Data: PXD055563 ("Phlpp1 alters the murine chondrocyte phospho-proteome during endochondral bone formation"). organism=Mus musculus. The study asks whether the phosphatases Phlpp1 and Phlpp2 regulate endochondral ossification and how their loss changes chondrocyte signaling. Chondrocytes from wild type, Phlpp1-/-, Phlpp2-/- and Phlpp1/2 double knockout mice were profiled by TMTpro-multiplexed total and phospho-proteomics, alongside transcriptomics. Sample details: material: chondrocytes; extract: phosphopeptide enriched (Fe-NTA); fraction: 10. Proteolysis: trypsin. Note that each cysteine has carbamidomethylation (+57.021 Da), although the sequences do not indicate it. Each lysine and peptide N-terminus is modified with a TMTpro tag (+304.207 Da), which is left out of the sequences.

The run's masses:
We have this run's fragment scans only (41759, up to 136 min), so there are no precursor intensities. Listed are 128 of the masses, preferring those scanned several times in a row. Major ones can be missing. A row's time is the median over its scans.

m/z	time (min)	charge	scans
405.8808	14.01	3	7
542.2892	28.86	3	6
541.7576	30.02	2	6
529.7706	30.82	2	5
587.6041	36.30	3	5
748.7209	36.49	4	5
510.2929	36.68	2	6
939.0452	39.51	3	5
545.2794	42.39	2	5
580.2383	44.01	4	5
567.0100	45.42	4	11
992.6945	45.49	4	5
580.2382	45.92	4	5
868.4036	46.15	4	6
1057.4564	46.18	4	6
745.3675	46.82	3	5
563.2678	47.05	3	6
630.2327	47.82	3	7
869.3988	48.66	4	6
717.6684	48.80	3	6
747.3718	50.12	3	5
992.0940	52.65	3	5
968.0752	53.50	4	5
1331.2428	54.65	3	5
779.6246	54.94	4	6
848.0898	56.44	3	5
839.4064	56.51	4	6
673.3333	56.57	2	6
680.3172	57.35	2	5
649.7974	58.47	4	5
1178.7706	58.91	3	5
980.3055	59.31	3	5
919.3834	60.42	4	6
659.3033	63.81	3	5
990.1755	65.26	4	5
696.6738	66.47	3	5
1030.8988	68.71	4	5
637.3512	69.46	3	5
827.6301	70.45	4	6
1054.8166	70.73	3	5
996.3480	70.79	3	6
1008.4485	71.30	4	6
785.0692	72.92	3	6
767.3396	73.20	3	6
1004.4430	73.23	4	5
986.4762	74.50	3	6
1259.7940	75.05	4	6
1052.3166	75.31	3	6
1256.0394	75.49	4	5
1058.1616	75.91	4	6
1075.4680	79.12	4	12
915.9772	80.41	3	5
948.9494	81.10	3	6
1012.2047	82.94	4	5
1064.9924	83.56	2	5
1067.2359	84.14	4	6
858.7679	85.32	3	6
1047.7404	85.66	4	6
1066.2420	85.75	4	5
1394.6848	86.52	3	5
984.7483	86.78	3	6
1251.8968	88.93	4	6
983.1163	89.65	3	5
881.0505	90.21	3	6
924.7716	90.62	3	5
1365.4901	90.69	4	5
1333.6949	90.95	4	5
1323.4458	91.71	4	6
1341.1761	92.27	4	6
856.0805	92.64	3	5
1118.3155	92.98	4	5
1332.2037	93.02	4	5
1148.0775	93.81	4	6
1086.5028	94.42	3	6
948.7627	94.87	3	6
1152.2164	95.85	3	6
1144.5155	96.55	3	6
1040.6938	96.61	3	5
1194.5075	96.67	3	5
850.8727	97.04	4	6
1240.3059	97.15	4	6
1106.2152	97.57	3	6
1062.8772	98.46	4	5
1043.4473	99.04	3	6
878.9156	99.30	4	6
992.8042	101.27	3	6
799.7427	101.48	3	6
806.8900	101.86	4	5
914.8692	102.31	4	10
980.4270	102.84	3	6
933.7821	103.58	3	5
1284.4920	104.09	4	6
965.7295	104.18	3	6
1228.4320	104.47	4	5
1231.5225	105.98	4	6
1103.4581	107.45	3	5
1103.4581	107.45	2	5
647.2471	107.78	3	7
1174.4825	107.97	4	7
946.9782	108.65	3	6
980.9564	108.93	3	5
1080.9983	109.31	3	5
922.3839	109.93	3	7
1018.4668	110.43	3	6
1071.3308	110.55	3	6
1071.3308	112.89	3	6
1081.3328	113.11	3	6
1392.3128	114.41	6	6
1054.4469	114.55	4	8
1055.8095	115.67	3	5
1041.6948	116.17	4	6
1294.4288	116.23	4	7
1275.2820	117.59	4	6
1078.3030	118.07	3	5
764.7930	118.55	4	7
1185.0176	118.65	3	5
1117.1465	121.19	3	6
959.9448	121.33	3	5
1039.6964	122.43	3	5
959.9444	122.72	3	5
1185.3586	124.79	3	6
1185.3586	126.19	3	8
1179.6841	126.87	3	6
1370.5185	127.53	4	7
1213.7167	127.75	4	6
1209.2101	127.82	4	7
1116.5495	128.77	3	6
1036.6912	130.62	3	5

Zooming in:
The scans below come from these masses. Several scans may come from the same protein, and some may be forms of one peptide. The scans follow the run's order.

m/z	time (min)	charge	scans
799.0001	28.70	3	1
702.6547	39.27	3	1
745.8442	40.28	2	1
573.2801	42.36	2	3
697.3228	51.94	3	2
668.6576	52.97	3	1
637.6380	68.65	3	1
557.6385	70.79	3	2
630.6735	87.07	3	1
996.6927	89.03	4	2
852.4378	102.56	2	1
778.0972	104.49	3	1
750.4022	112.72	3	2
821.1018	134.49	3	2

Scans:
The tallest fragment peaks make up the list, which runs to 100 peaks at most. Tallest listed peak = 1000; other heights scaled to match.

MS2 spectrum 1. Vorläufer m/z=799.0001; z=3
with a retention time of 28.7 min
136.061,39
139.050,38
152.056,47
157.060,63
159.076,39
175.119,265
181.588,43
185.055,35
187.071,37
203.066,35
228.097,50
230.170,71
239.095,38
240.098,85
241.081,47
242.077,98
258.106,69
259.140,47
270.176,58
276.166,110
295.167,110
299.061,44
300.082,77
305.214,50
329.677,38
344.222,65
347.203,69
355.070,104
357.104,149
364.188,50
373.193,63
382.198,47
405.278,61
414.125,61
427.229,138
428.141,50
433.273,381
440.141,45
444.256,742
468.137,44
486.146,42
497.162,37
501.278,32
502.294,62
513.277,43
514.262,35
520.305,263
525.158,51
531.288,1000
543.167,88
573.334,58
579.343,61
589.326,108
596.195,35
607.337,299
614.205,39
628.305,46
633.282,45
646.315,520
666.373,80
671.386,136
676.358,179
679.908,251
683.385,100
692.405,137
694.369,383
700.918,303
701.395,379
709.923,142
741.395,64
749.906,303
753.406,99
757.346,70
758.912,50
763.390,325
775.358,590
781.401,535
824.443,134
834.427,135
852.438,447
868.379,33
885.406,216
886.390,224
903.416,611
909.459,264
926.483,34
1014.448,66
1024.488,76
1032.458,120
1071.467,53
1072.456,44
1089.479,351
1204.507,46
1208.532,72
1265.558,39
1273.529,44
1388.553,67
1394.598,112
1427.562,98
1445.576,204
Matched peaks: 159.076 internal SA, 175.119 y(1), 185.055 internal DS-18, 187.071 internal GE, 203.066 internal DS, 240.098 internal EQ-18, 258.106 internal EQ, 259.140 y(2)-17, 276.166 y(2), 305.214 cleaved tag, 347.203 y(3), 405.278 a(1), 427.229 y(4)-17, 433.273 b(1), 444.256 y(4), 502.294 b(2)-18, 513.277 y(5)-18, 514.262 y(5)-17, 520.305 b(2), 531.288 y(5), 579.343 a(3), 589.326 b(3)-18, 607.337 b(3), 628.305 y(6)-18, 646.315 y(6), 666.373 a(4), 676.358 b(4)-18, 694.369 b(4), 753.406 a(5), 757.346 y(7)-18, 763.390 b(5)-18, 775.358 y(7), 781.401 b(5), 824.443 a(6), 834.427 b(6)-18, 852.438 b(6), 885.406 y(8)-18, 886.390 y(8)-17, 903.416 y(8), 909.459 b(7), 1014.448 y(9)-18, 1024.488 b(8), 1032.458 y(9), 1071.467 y(10)-18, 1072.456 y(10)-17, 1089.479 y(10), 1204.507 y(11), 1208.532 b(10)-98, 1265.558 b(11)-98, 1273.529 y(12)-98, 1388.553 y(13)-98, 1394.598 b(12)-98, 1445.576 y(14)-98
Shortlist:
  QSSSSAGDS(ph)DGEQEDSPATR (very high, 99%)

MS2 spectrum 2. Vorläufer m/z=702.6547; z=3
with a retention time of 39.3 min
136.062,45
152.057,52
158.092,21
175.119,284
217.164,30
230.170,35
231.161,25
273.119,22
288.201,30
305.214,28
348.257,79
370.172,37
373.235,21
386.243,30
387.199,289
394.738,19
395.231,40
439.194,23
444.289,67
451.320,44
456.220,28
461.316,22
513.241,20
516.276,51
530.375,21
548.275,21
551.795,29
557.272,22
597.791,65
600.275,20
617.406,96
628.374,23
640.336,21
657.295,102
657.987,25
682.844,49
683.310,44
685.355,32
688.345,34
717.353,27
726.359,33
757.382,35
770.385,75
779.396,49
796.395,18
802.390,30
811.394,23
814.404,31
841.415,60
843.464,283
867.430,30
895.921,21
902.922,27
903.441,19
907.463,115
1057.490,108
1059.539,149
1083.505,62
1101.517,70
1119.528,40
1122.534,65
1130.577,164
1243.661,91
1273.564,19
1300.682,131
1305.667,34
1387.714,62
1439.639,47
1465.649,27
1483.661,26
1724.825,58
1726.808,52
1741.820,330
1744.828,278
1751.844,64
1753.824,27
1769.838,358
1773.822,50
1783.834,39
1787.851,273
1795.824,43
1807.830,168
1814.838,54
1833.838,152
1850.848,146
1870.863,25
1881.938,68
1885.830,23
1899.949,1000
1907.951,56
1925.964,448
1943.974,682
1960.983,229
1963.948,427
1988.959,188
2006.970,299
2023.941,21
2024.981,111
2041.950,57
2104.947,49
Matched peaks: 158.092 y(1)-17, 175.119 y(1), 231.161 b(1)^2, 273.119 y(2)-17, 305.214 cleaved tag, 370.172 y(3)-17, 387.199 y(3), 456.220 y(4)-98, 461.316 b(1), 530.375 a(2), 557.272 y(5)-98, 597.791 b(8)^2, 617.406 a(3), 628.374 b(3)-17, 682.844 b(10)^2, 717.353 b(11)-18^2, 726.359 b(11)^2, 811.394 b(13)-98^2, 814.404 y(8)-98, 843.464 b(5)-64, 907.463 b(5), 1059.539 b(7)-64, 1101.517 y(11)-98, 1130.577 b(8)-64, 1243.661 b(9)-64, 1300.682 b(10)-64, 1387.714 b(11)-64
Shortlist:
  RPSM(ox)DSEALGSTS(ph)PDR (high, 85%)
  RPSM(ox)DSEALGS(ph)TSPDR (very low, 5%)
  RPSM(ox)DSEALGST(ph)SPDR (very low, 5%)
The fragments leave the site open.

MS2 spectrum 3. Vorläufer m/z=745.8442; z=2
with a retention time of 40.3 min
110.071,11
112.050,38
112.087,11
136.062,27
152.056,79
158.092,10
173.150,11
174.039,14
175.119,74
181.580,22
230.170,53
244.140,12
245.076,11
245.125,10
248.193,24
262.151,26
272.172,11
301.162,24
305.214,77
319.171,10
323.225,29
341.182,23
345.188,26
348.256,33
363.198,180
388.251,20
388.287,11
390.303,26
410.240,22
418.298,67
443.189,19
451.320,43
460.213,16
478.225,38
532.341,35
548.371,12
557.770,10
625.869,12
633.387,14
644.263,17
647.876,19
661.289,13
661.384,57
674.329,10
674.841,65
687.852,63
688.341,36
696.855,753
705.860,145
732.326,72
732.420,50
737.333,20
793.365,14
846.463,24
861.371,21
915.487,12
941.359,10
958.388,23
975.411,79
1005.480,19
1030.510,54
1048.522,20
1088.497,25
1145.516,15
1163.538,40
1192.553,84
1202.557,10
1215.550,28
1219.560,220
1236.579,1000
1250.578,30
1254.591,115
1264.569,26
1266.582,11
Matched peaks: 112.087 immonium R-17, 158.092 y(1)-17, 175.119 y(1), 244.140 y(2)-18, 245.125 y(2)-17, 262.151 y(2), 305.214 cleaved tag, 345.188 y(3)-18, 363.198 y(3), 390.303 a(1), 418.298 b(1), 460.213 y(4)-18, 478.225 y(4), 532.341 b(2), 633.387 a(3), 661.289 y(6)-98, 661.384 b(3), 696.855 precursor-98^2, 732.326 y(7)-98, 732.420 b(4), 737.333 precursor-17^2, 846.463 b(5), 861.371 y(8)-98, 915.487 b(6)-98, 975.411 y(9)-98, 1030.510 b(7)-98
Shortlist:
  LNEANS(ph)DTSR (very high, 99%)

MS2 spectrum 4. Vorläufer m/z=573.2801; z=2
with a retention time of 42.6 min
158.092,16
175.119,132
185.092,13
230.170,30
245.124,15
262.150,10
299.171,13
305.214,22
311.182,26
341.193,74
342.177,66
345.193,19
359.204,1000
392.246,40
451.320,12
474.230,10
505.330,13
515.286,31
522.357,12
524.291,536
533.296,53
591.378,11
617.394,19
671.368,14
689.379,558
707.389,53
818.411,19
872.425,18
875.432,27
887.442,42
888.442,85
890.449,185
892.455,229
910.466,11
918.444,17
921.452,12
Matched peaks: 158.092 y(1)-17, 175.119 y(1), 185.092 internal PS, 245.124 y(2)-17, 262.150 y(2), 305.214 cleaved tag, 341.193 y(3)-18, 342.177 y(3)-17, 359.204 y(3), 392.246 b(1), 474.230 y(4), 505.330 b(2), 524.291 precursor-98^2, 689.379 b(4)-98
Shortlist:
  SLS(ph)DPSR (very high, 99%)

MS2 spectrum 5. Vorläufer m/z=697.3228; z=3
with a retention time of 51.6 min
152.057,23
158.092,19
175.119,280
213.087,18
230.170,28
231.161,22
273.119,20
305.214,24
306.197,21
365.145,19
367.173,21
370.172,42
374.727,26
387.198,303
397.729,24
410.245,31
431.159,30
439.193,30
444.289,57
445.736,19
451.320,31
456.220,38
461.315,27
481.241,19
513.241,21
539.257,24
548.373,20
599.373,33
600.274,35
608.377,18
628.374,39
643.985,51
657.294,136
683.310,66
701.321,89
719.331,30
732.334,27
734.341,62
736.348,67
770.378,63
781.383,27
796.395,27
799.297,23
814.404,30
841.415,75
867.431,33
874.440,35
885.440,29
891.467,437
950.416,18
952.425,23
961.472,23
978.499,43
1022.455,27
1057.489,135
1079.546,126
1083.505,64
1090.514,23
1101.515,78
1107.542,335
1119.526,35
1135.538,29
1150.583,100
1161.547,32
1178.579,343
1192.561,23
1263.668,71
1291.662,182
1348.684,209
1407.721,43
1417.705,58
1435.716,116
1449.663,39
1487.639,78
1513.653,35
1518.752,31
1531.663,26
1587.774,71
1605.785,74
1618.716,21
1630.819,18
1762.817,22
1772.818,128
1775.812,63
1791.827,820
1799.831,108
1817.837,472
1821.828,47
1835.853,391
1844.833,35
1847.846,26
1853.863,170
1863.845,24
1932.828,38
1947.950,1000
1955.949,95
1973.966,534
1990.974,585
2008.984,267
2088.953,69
Against scan 2, the neutral mass is about 16.00 Da lighter. The peaks in common include scan 2's b(1), b(1)^2, y(1) and y(3). Moved by the same mass: scan 2's b(5) to 891.467.
Matched peaks: 158.092 y(1)-17, 175.119 y(1), 231.161 b(1)^2, 273.119 y(2)-17, 305.214 cleaved tag, 370.172 y(3)-17, 387.198 y(3), 431.159 internal PSMD, 456.220 y(4)-98, 461.315 b(1), 481.241 b(6)-17^2, 628.374 b(3)-17, 701.321 y(7)-98, 799.297 y(7), 814.404 y(8)-98, 874.440 b(5)-17, 885.440 y(9)-98, 891.467 b(5), 961.472 b(6)-17, 978.499 b(6), 1079.546 a(7), 1090.514 b(7)-17, 1101.515 y(11)-98, 1107.542 b(7), 1150.583 a(8), 1161.547 b(8)-17, 1178.579 b(8), 1263.668 a(9), 1291.662 b(9), 1348.684 b(10), 1407.721 a(11), 1417.705 b(11)-18, 1435.716 b(11), 1518.752 b(12)-18, 1531.663 y(15)-98, 1605.785 b(13)-98
Shortlist:
  RPSMDSEALGSTS(ph)PDR (high, 90%)
  RPSMDSEALGST(ph)SPDR (very low, 5%)
The fragments leave the site open.

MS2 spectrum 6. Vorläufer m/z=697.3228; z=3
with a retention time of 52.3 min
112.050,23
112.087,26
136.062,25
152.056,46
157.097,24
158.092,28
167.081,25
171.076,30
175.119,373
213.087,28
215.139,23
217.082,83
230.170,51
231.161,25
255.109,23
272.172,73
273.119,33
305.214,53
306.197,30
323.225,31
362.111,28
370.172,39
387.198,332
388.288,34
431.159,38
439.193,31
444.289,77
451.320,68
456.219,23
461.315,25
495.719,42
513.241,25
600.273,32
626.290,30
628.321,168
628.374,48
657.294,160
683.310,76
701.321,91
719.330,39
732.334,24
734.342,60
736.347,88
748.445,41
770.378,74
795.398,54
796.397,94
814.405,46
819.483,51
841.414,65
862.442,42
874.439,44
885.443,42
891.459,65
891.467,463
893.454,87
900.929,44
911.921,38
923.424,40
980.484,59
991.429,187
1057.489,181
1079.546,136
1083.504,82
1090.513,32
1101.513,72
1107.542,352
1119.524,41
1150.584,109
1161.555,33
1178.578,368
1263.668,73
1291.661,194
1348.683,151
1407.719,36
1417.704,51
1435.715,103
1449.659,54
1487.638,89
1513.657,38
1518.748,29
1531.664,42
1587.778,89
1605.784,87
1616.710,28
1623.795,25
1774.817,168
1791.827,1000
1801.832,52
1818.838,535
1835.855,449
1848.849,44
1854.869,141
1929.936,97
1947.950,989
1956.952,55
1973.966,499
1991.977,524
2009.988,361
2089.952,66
The same precursor as scan 5. The peaks in common include that scan's b(5), b(7), b(8), b(9), b(10), b(11), y(1) and y(3).
Matched peaks: 112.087 immonium R-17, 158.092 y(1)-17, 175.119 y(1), 231.161 b(1)^2, 273.119 y(2)-17, 305.214 cleaved tag, 370.172 y(3)-17, 387.198 y(3), 431.159 internal PSMD, 456.219 y(4)-98, 461.315 b(1), 628.374 b(3)-17, 701.321 y(7)-98, 814.405 y(8)-98, 874.439 b(5)-17, 885.443 y(9)-98, 891.467 b(5), 1079.546 a(7), 1090.513 b(7)-17, 1101.513 y(11)-98, 1107.542 b(7), 1150.584 a(8), 1161.555 b(8)-17, 1178.578 b(8), 1263.668 a(9), 1291.661 b(9), 1348.683 b(10), 1407.719 a(11), 1417.704 b(11)-18, 1435.715 b(11), 1518.748 b(12)-18, 1531.664 y(15)-98, 1605.784 b(13)-98, 2089.952 precursor
Shortlist:
  RPSMDSEALGSTS(ph)PDR (high, 85%)
  RPSMDSEALGST(ph)SPDR (very low, 5%)
The fragments leave the site open.

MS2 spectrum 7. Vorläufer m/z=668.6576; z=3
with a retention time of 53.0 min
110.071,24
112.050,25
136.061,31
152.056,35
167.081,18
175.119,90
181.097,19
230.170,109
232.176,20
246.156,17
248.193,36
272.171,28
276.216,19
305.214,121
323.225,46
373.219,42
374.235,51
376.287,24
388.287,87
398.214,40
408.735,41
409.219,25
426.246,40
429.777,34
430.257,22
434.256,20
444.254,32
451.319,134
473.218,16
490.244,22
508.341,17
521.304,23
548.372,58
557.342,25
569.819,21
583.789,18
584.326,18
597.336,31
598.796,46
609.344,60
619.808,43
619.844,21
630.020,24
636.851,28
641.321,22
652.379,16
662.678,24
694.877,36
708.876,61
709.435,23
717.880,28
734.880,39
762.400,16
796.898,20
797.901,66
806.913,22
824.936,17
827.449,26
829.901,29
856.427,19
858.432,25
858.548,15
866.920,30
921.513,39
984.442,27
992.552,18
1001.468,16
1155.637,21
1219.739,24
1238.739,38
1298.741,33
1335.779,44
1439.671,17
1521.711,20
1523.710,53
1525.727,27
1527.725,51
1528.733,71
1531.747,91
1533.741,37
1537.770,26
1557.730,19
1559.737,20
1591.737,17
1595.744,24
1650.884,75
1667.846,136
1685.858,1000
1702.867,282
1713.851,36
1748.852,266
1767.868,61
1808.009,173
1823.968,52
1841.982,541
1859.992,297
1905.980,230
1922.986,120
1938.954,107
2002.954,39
Matched peaks: 175.119 y(1), 246.156 y(2), 305.214 cleaved tag, 426.246 y(4)-64, 473.218 y(4)-17, 490.244 y(4), 521.304 b(2)-98, 569.819 y(7)^2, 641.321 y(8)-17^2, 708.876 b(7)-98^2, 858.548 y(5)-64, 984.442 b(6)-98
Shortlist:
  S(ph)FSCSEKPM(ox)AR (moderate, 70%)
  SFS(ph)CSEKPM(ox)AR (very low, 15%)
  SFSCS(ph)EKPM(ox)AR (very low, 5%)
The fragments leave the site open.

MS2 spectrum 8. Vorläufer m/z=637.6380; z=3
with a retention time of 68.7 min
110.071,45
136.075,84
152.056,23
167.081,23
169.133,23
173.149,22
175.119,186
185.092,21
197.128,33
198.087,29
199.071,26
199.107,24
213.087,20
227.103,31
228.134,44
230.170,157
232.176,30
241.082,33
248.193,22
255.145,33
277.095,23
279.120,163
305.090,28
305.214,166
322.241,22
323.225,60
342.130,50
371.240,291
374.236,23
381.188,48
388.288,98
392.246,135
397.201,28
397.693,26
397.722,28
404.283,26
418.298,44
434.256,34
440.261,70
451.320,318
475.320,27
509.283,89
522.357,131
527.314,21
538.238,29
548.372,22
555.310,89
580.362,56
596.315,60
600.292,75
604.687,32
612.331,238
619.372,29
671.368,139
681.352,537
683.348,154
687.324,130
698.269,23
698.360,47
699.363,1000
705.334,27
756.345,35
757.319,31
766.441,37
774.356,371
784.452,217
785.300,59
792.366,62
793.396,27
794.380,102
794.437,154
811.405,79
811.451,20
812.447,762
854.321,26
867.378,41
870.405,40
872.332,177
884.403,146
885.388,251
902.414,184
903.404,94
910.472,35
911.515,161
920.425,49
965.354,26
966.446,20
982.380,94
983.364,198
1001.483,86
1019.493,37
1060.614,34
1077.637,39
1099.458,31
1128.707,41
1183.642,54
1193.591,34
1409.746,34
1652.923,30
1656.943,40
Matched peaks: 136.075 immonium Y, 169.133 internal PV-28, 175.119 y(1), 197.128 internal PV, 228.134 internal VQ, 305.214 cleaved tag, 371.240 y(3), 392.246 b(1), 440.261 y(4)-98, 527.314 a(2), 538.238 y(4), 555.310 b(2), 600.292 y(5)-98, 612.331 b(3), 671.368 a(4), 681.352 b(4)-18, 687.324 y(6)-98, 698.269 y(5), 699.363 b(4), 774.356 y(7)-98, 784.452 a(5), 785.300 y(6), 794.437 b(5)-18, 812.447 b(5), 854.321 y(7)-18, 872.332 y(7), 902.414 y(8)-98, 911.515 b(6), 982.380 y(8)-18, 983.364 y(8)-17, 1001.483 y(9)-98, 1099.458 y(9)
Shortlist:
  SYGSLVQSSCS(ph)PVR (very high, 99%)

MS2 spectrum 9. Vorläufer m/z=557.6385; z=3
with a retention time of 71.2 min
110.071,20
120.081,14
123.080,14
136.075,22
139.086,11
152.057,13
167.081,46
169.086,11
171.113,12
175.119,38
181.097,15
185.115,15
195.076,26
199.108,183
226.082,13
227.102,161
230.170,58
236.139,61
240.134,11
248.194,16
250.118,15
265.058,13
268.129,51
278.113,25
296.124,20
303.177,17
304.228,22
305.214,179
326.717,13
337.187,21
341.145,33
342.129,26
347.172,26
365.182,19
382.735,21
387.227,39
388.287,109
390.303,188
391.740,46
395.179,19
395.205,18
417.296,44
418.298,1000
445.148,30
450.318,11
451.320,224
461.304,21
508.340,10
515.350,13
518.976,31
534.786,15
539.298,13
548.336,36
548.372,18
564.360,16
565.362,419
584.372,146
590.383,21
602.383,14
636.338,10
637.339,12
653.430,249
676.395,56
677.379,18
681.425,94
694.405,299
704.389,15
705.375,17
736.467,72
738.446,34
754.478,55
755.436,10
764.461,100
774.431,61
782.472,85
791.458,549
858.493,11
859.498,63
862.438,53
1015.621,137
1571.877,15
Matched peaks: 171.113 internal PT-28, 181.097 internal PT-18, 199.108 internal PT, 227.102 internal PE, 265.058 internal PS(ph), 305.214 cleaved tag, 341.145 internal PEN, 387.227 y(4)-18^2, 390.303 a(1), 418.298 b(1), 451.320 y(1), 515.350 b(2), 548.336 y(2)-17, 565.362 y(2), 584.372 b(3)-98, 676.395 y(3)-18, 677.379 y(3)-17, 681.425 b(4)-98, 694.405 y(3), 774.431 y(4)-17, 782.472 b(5)-98, 791.458 y(4), 862.438 b(5)-18
Shortlist:
  LPS(ph)PTPENK (high, 90%)
  LPSPT(ph)PENK (very low, 5%)
The fragments leave the site open.

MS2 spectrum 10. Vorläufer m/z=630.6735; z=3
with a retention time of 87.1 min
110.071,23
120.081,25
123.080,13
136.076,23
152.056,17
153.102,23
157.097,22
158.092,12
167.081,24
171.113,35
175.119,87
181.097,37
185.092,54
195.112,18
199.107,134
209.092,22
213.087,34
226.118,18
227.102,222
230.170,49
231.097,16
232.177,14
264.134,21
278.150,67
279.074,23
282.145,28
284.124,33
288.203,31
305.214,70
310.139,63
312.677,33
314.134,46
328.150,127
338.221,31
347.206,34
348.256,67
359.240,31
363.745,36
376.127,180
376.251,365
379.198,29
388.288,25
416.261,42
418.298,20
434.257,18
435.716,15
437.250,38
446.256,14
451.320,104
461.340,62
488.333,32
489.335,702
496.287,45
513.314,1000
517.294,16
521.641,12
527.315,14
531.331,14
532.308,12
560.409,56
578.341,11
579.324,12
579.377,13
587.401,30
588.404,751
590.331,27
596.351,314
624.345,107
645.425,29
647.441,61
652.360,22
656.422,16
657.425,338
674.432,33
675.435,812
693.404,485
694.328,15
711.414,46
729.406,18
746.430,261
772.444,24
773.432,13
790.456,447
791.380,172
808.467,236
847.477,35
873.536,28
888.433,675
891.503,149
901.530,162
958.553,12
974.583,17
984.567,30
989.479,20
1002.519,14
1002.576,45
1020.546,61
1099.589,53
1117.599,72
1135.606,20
Matched peaks: 157.097 internal SP-28, 158.092 y(1)-17, 167.081 internal SP-18, 171.113 internal TP-28, 175.119 y(1), 181.097 internal TP-18, 185.092 internal SP, 195.112 internal PP, 199.107 internal TP, 209.092 internal PE-18, 213.087 internal ET-18, 226.118 internal PGA, 227.102 internal PE, 231.097 internal ET, 279.074 internal PT(ph), 288.203 y(2), 305.214 cleaved tag, 310.139 internal PET-18, 314.134 internal SPE, 328.150 internal PET, 347.206 y(7)-98^2, 348.256 a(1), 359.240 y(3), 376.127 internal PPT(ph), 376.251 b(1), 416.261 y(4), 435.716 y(8)-18^2, 446.256 y(9)-98^2, 461.340 a(2), 489.335 b(2), 496.287 y(5)-17, 513.314 y(5), 560.409 a(3), 588.404 b(3), 596.351 y(6)-98, 647.441 a(4), 652.360 y(13)-98^2, 657.425 b(4)-18, 675.435 b(4), 693.404 y(7)-98, 694.328 y(6), 790.456 y(8)-98, 791.380 y(7), 873.536 a(6), 888.433 y(8), 891.503 y(9)-98, 901.530 b(6), 974.583 a(7), 984.567 b(7)-18, 989.479 y(9), 1002.576 b(7), 1020.546 y(10)-98, 1117.599 y(11)-98
Shortlist:
  ALVSPETPPT(ph)PGALR (very high, 99%)

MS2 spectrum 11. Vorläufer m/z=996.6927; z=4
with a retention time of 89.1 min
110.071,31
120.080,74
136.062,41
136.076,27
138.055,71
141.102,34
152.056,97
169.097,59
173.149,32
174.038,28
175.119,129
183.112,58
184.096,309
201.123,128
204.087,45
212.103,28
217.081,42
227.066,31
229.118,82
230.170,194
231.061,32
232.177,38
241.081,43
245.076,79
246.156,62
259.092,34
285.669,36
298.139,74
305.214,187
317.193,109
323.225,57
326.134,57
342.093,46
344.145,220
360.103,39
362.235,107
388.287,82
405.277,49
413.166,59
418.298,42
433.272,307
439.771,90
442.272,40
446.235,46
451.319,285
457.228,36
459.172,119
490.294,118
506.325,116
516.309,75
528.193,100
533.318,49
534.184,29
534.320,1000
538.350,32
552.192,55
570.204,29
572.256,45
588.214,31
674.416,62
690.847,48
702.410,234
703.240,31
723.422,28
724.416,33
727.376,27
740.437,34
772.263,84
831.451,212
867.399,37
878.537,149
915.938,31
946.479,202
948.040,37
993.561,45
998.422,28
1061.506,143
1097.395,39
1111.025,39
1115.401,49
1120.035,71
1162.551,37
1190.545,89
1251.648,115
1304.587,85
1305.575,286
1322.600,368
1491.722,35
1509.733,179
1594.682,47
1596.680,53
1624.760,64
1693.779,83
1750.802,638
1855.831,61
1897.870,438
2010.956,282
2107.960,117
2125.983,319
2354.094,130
Matched peaks: no ion series assigned
Shortlist: none found

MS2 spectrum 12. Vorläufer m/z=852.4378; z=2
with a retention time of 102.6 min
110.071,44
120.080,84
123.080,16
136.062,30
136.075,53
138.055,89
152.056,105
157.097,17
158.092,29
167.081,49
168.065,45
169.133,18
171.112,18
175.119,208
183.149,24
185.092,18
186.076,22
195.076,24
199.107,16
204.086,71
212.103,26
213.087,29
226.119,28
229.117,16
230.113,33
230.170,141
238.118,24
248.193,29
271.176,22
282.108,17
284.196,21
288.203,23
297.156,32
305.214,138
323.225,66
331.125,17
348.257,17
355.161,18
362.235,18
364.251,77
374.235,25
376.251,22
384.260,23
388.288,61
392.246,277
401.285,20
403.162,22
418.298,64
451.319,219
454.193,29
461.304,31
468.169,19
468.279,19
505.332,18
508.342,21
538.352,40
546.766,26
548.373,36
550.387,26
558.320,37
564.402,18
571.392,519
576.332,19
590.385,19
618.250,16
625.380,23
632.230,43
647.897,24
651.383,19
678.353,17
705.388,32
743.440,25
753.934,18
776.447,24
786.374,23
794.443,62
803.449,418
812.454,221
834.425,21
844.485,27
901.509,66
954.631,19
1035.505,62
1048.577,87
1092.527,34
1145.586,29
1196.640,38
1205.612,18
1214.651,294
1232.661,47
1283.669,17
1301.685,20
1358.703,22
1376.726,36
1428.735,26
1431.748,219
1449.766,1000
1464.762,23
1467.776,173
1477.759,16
Matched peaks: 120.080 immonium F, 158.092 y(1)-17, 175.119 y(1), 271.176 y(2)-17, 284.196 internal GLL, 288.203 y(2), 305.214 cleaved tag, 331.125 internal GTGD, 364.251 a(1), 384.260 y(3)-17, 392.246 b(1), 401.285 y(3), 461.304 a(2), 558.320 b(3)-98, 571.392 y(5), 705.388 b(4)-98, 743.440 y(7), 803.449 precursor-98^2, 844.485 y(8), 901.509 y(9), 1035.505 b(8)-98, 1048.577 y(10), 1092.527 b(9)-98, 1205.612 b(10)-98, 1214.651 y(12)-98
Shortlist:
  SPS(ph)FGTGDGLLLR (moderate, 70%)
  S(ph)PSFGTGDGLLLR (very low, 25%)
The fragments leave the site open.

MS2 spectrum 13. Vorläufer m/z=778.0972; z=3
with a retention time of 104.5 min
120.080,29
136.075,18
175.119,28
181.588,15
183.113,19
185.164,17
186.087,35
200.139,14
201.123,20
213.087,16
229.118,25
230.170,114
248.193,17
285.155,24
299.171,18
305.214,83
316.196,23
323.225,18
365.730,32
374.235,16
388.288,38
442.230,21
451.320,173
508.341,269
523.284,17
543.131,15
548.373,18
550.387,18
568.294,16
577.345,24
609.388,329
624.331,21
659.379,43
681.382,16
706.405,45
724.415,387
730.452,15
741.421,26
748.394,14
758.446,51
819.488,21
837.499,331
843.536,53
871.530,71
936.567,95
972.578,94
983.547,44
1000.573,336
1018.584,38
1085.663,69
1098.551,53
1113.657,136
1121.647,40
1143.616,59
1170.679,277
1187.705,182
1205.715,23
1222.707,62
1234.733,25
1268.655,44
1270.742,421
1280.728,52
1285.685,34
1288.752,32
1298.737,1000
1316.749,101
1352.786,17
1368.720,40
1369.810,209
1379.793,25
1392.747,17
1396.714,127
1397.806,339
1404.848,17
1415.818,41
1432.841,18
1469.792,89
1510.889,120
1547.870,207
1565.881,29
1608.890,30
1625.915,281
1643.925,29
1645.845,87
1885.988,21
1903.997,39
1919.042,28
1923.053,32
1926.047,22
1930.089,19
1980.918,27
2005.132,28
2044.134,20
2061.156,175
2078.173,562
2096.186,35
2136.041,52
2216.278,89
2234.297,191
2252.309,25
Matched peaks: 186.087 internal GQ, 201.123 internal EV-28, 229.118 internal EV, 285.155 internal GQV, 299.171 internal LGQ, 305.214 cleaved tag, 451.320 y(1), 508.341 y(2), 609.388 y(3), 659.379 b(3)-98, 706.405 y(4)-18, 724.415 y(4), 748.394 b(10)^2, 758.446 b(4)-98, 819.488 y(5)-18, 837.499 y(5), 871.530 b(5)-98, 936.567 y(6), 1000.573 b(6)-98, 1098.551 b(6), 1113.657 b(7)-98, 1121.647 y(8), 1170.679 b(8)-98, 1234.733 y(9), 1268.655 b(8), 1298.737 b(9)-98, 1368.720 a(9), 1396.714 b(9), 1397.806 b(10)-98, 1510.889 b(11)-98, 1625.915 b(12)-98
Shortlist:
  S(ph)REVLELGQVLDTGK (very high, 99%)

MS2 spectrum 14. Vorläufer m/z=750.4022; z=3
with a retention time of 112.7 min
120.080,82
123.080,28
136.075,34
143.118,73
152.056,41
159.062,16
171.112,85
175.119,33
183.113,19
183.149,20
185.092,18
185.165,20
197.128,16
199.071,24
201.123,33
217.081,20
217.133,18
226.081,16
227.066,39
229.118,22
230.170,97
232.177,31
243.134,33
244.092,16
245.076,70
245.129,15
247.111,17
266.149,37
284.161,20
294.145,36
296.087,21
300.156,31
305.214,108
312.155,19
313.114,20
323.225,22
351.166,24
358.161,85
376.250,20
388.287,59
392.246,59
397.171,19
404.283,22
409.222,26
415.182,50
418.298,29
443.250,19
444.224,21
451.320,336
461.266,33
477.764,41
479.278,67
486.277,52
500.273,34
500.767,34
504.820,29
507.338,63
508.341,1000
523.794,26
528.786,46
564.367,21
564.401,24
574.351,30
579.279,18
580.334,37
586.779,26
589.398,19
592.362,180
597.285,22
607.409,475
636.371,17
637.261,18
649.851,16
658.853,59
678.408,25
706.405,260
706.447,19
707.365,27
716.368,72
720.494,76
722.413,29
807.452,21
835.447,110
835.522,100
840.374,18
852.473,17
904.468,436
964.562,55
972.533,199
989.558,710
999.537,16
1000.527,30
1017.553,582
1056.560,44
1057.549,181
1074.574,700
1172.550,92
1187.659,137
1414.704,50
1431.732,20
Matched peaks: 143.118 internal LG-28, 171.112 internal LG, 183.113 internal SL-18, 201.123 internal SL, 217.081 internal ED-28, 226.081 internal NE-18, 227.066 internal ED-18, 229.118 internal DL, 243.134 internal LE, 244.092 internal NE, 245.076 internal ED, 300.156 internal GLE, 305.214 cleaved tag, 358.161 internal LED, 392.246 b(1), 415.182 internal GLED, 451.320 y(1), 461.266 b(2)-18, 479.278 b(2), 508.341 y(2), 564.367 a(3), 574.351 b(3)-18, 589.398 y(3)-18, 592.362 b(3), 607.409 y(3), 678.408 a(4), 706.405 b(4), 720.494 y(4), 807.452 a(5), 835.447 b(5), 835.522 y(5), 904.468 b(6)-98, 964.562 y(6), 1017.553 b(7)-98, 1074.574 b(8)-98, 1172.550 b(8), 1187.659 b(9)-98, 1431.732 b(11)-98
Shortlist:
  SSLNES(ph)LGLEDLVGK (very high, 99%)

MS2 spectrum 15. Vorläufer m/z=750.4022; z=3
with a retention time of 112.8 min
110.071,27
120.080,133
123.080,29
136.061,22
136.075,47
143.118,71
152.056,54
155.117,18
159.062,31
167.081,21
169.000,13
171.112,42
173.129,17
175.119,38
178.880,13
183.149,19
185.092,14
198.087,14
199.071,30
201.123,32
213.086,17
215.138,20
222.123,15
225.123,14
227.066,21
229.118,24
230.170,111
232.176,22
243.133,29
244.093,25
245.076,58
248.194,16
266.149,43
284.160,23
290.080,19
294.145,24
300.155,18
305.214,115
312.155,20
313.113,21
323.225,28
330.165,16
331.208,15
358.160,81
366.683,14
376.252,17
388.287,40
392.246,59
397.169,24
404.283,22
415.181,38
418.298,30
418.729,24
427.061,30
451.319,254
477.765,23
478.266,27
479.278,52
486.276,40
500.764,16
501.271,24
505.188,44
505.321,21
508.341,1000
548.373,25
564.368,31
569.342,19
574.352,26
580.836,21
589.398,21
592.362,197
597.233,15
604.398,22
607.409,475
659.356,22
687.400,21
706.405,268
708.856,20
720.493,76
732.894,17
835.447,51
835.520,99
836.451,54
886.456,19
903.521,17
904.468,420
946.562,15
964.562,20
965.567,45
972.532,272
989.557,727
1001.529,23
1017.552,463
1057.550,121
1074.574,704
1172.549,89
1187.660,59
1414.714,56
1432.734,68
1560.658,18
Same precursor as scan 14 and at about the same time. Recurring here: that scan's b(5), b(8), y(1), y(2), y(3), y(4), y(5) and y(6).
Matched peaks: 143.118 internal LG-28, 171.112 internal LG, 173.129 internal SL-28, 201.123 internal SL, 215.138 internal LE-28, 225.123 internal LE-18, 227.066 internal ED-18, 229.118 internal DL, 243.133 internal LE, 244.093 internal NE, 245.076 internal ED, 300.155 internal GLE, 305.214 cleaved tag, 358.160 internal LED, 392.246 b(1), 415.181 internal GLED, 451.319 y(1), 479.278 b(2), 508.341 y(2), 564.368 a(3), 574.352 b(3)-18, 589.398 y(3)-18, 592.362 b(3), 607.409 y(3), 706.405 b(4), 720.493 y(4), 835.447 b(5), 835.520 y(5), 836.451 b(5) 13C, 904.468 b(6)-98, 964.562 y(6), 1017.552 b(7)-98, 1074.574 b(8)-98, 1172.549 b(8), 1187.660 b(9)-98
Shortlist:
  SSLNES(ph)LGLEDLVGK (very high, 99%)

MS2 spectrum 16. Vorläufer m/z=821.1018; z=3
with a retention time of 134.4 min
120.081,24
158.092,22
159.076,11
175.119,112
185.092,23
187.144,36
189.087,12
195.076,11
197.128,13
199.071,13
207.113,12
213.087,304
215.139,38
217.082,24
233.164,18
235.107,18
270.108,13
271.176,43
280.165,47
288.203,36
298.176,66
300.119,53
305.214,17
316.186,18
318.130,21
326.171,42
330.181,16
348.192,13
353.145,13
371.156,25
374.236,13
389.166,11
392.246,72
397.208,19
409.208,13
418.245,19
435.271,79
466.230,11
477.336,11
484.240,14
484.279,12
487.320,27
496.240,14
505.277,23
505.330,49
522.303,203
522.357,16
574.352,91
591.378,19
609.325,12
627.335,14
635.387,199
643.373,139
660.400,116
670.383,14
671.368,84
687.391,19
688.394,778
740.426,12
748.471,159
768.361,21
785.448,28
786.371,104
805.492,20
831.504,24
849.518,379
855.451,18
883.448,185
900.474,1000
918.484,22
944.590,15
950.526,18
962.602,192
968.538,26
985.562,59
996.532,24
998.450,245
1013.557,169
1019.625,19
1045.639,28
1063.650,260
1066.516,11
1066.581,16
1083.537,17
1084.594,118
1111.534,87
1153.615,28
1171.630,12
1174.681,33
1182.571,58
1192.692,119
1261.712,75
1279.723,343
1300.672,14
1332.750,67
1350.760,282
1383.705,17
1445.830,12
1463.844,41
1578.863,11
Matched peaks: 120.081 immonium F, 158.092 y(1)-17, 159.076 internal AS, 175.119 y(1), 185.092 internal PD-28, 187.144 internal TL-28, 189.087 internal SE-28, 197.128 internal TL-18, 199.071 internal SE-18, 207.113 internal SF-28, 213.087 internal PD, 215.139 internal TL, 217.082 internal SE, 235.107 internal SF, 271.176 y(2)-17, 288.203 y(2), 298.176 internal TLT-18, 300.119 internal SET-18, 305.214 cleaved tag, 316.186 internal TLT, 318.130 internal SET, 326.171 internal PDI, 330.181 internal LSF-18, 348.192 internal LSF, 389.166 internal ASET, 392.246 b(1), 397.208 internal PDIA, 418.245 y(3)-17, 435.271 y(3), 477.336 a(2), 484.240 internal PDIAS, 487.320 b(2)-18, 505.277 y(4)-17, 505.330 b(2), 522.303 y(4), 574.352 b(3)-98, 635.387 y(5), 688.394 b(4)-98, 748.471 y(6), 768.361 b(4)-18, 785.448 b(5)-98, 786.371 b(4), 831.504 y(7)-18, 849.518 y(7), 900.474 b(6)-98, 944.590 y(8)-18, 962.602 y(8), 998.450 b(6), 1013.557 b(7)-98, 1045.639 y(9)-18, 1063.650 y(9), 1083.537 a(7), 1084.594 b(8)-98, 1111.534 b(7), 1171.630 b(9)-98, 1174.681 y(10)-18, 1182.571 b(8), 1192.692 y(10), 1261.712 y(11)-18, 1279.723 y(11), 1300.672 b(10)-98, 1332.750 y(12)-18, 1350.760 y(12), 1445.830 y(13)-18, 1463.844 y(13), 1578.863 y(14)
Shortlist:
  SLS(ph)NPDIASETLTLLSFLR (very high, 99%)

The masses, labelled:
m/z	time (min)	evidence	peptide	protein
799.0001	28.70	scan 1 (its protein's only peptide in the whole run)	QSSSSAGDS(ph)DGEQEDSPATR	Naa38 (rests on one peptide)
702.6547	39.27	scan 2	RPSM(ox)DSEALGSTS(ph)PDR (site uncertain)	Arhgef17
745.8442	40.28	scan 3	LNEANS(ph)DTSR	Ranbp3
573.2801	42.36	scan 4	SLS(ph)DPSR	Arhgef17
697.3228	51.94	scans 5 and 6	RPSMDSEALGSTS(ph)PDR (site uncertain)	Arhgef17
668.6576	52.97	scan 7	S(ph)FSCSEKPM(ox)AR (site uncertain)	Arhgef17
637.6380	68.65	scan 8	SYGSLVQSSCS(ph)PVR	Lysmd1
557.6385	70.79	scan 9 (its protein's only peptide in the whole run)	LPS(ph)PTPENK (site uncertain)	Dab2ip (rests on one peptide)
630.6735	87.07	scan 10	ALVSPETPPT(ph)PGALR	Arhgef17
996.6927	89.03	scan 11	unassigned	-
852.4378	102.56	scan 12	SPS(ph)FGTGDGLLLR (site uncertain)	Arhgef17
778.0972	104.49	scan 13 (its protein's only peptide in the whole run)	S(ph)REVLELGQVLDTGK	Cnpy4 (rests on one peptide)
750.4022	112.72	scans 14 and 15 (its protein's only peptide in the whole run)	SSLNES(ph)LGLEDLVGK	Spag5 (rests on one peptide)
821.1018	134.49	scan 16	SLS(ph)NPDIASETLTLLSFLR	Arhgef17

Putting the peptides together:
- Scans 2, 4, 5, 6, 7, 10, 12 and 16: 6 peptides of Rho guanine nucleotide exchange factor 17 (Arhgef17, Q80U35). These scans cover residues 140-155, 412-424, 456-474, 538-548, 686-700 and 820-826 of its 2057 residues.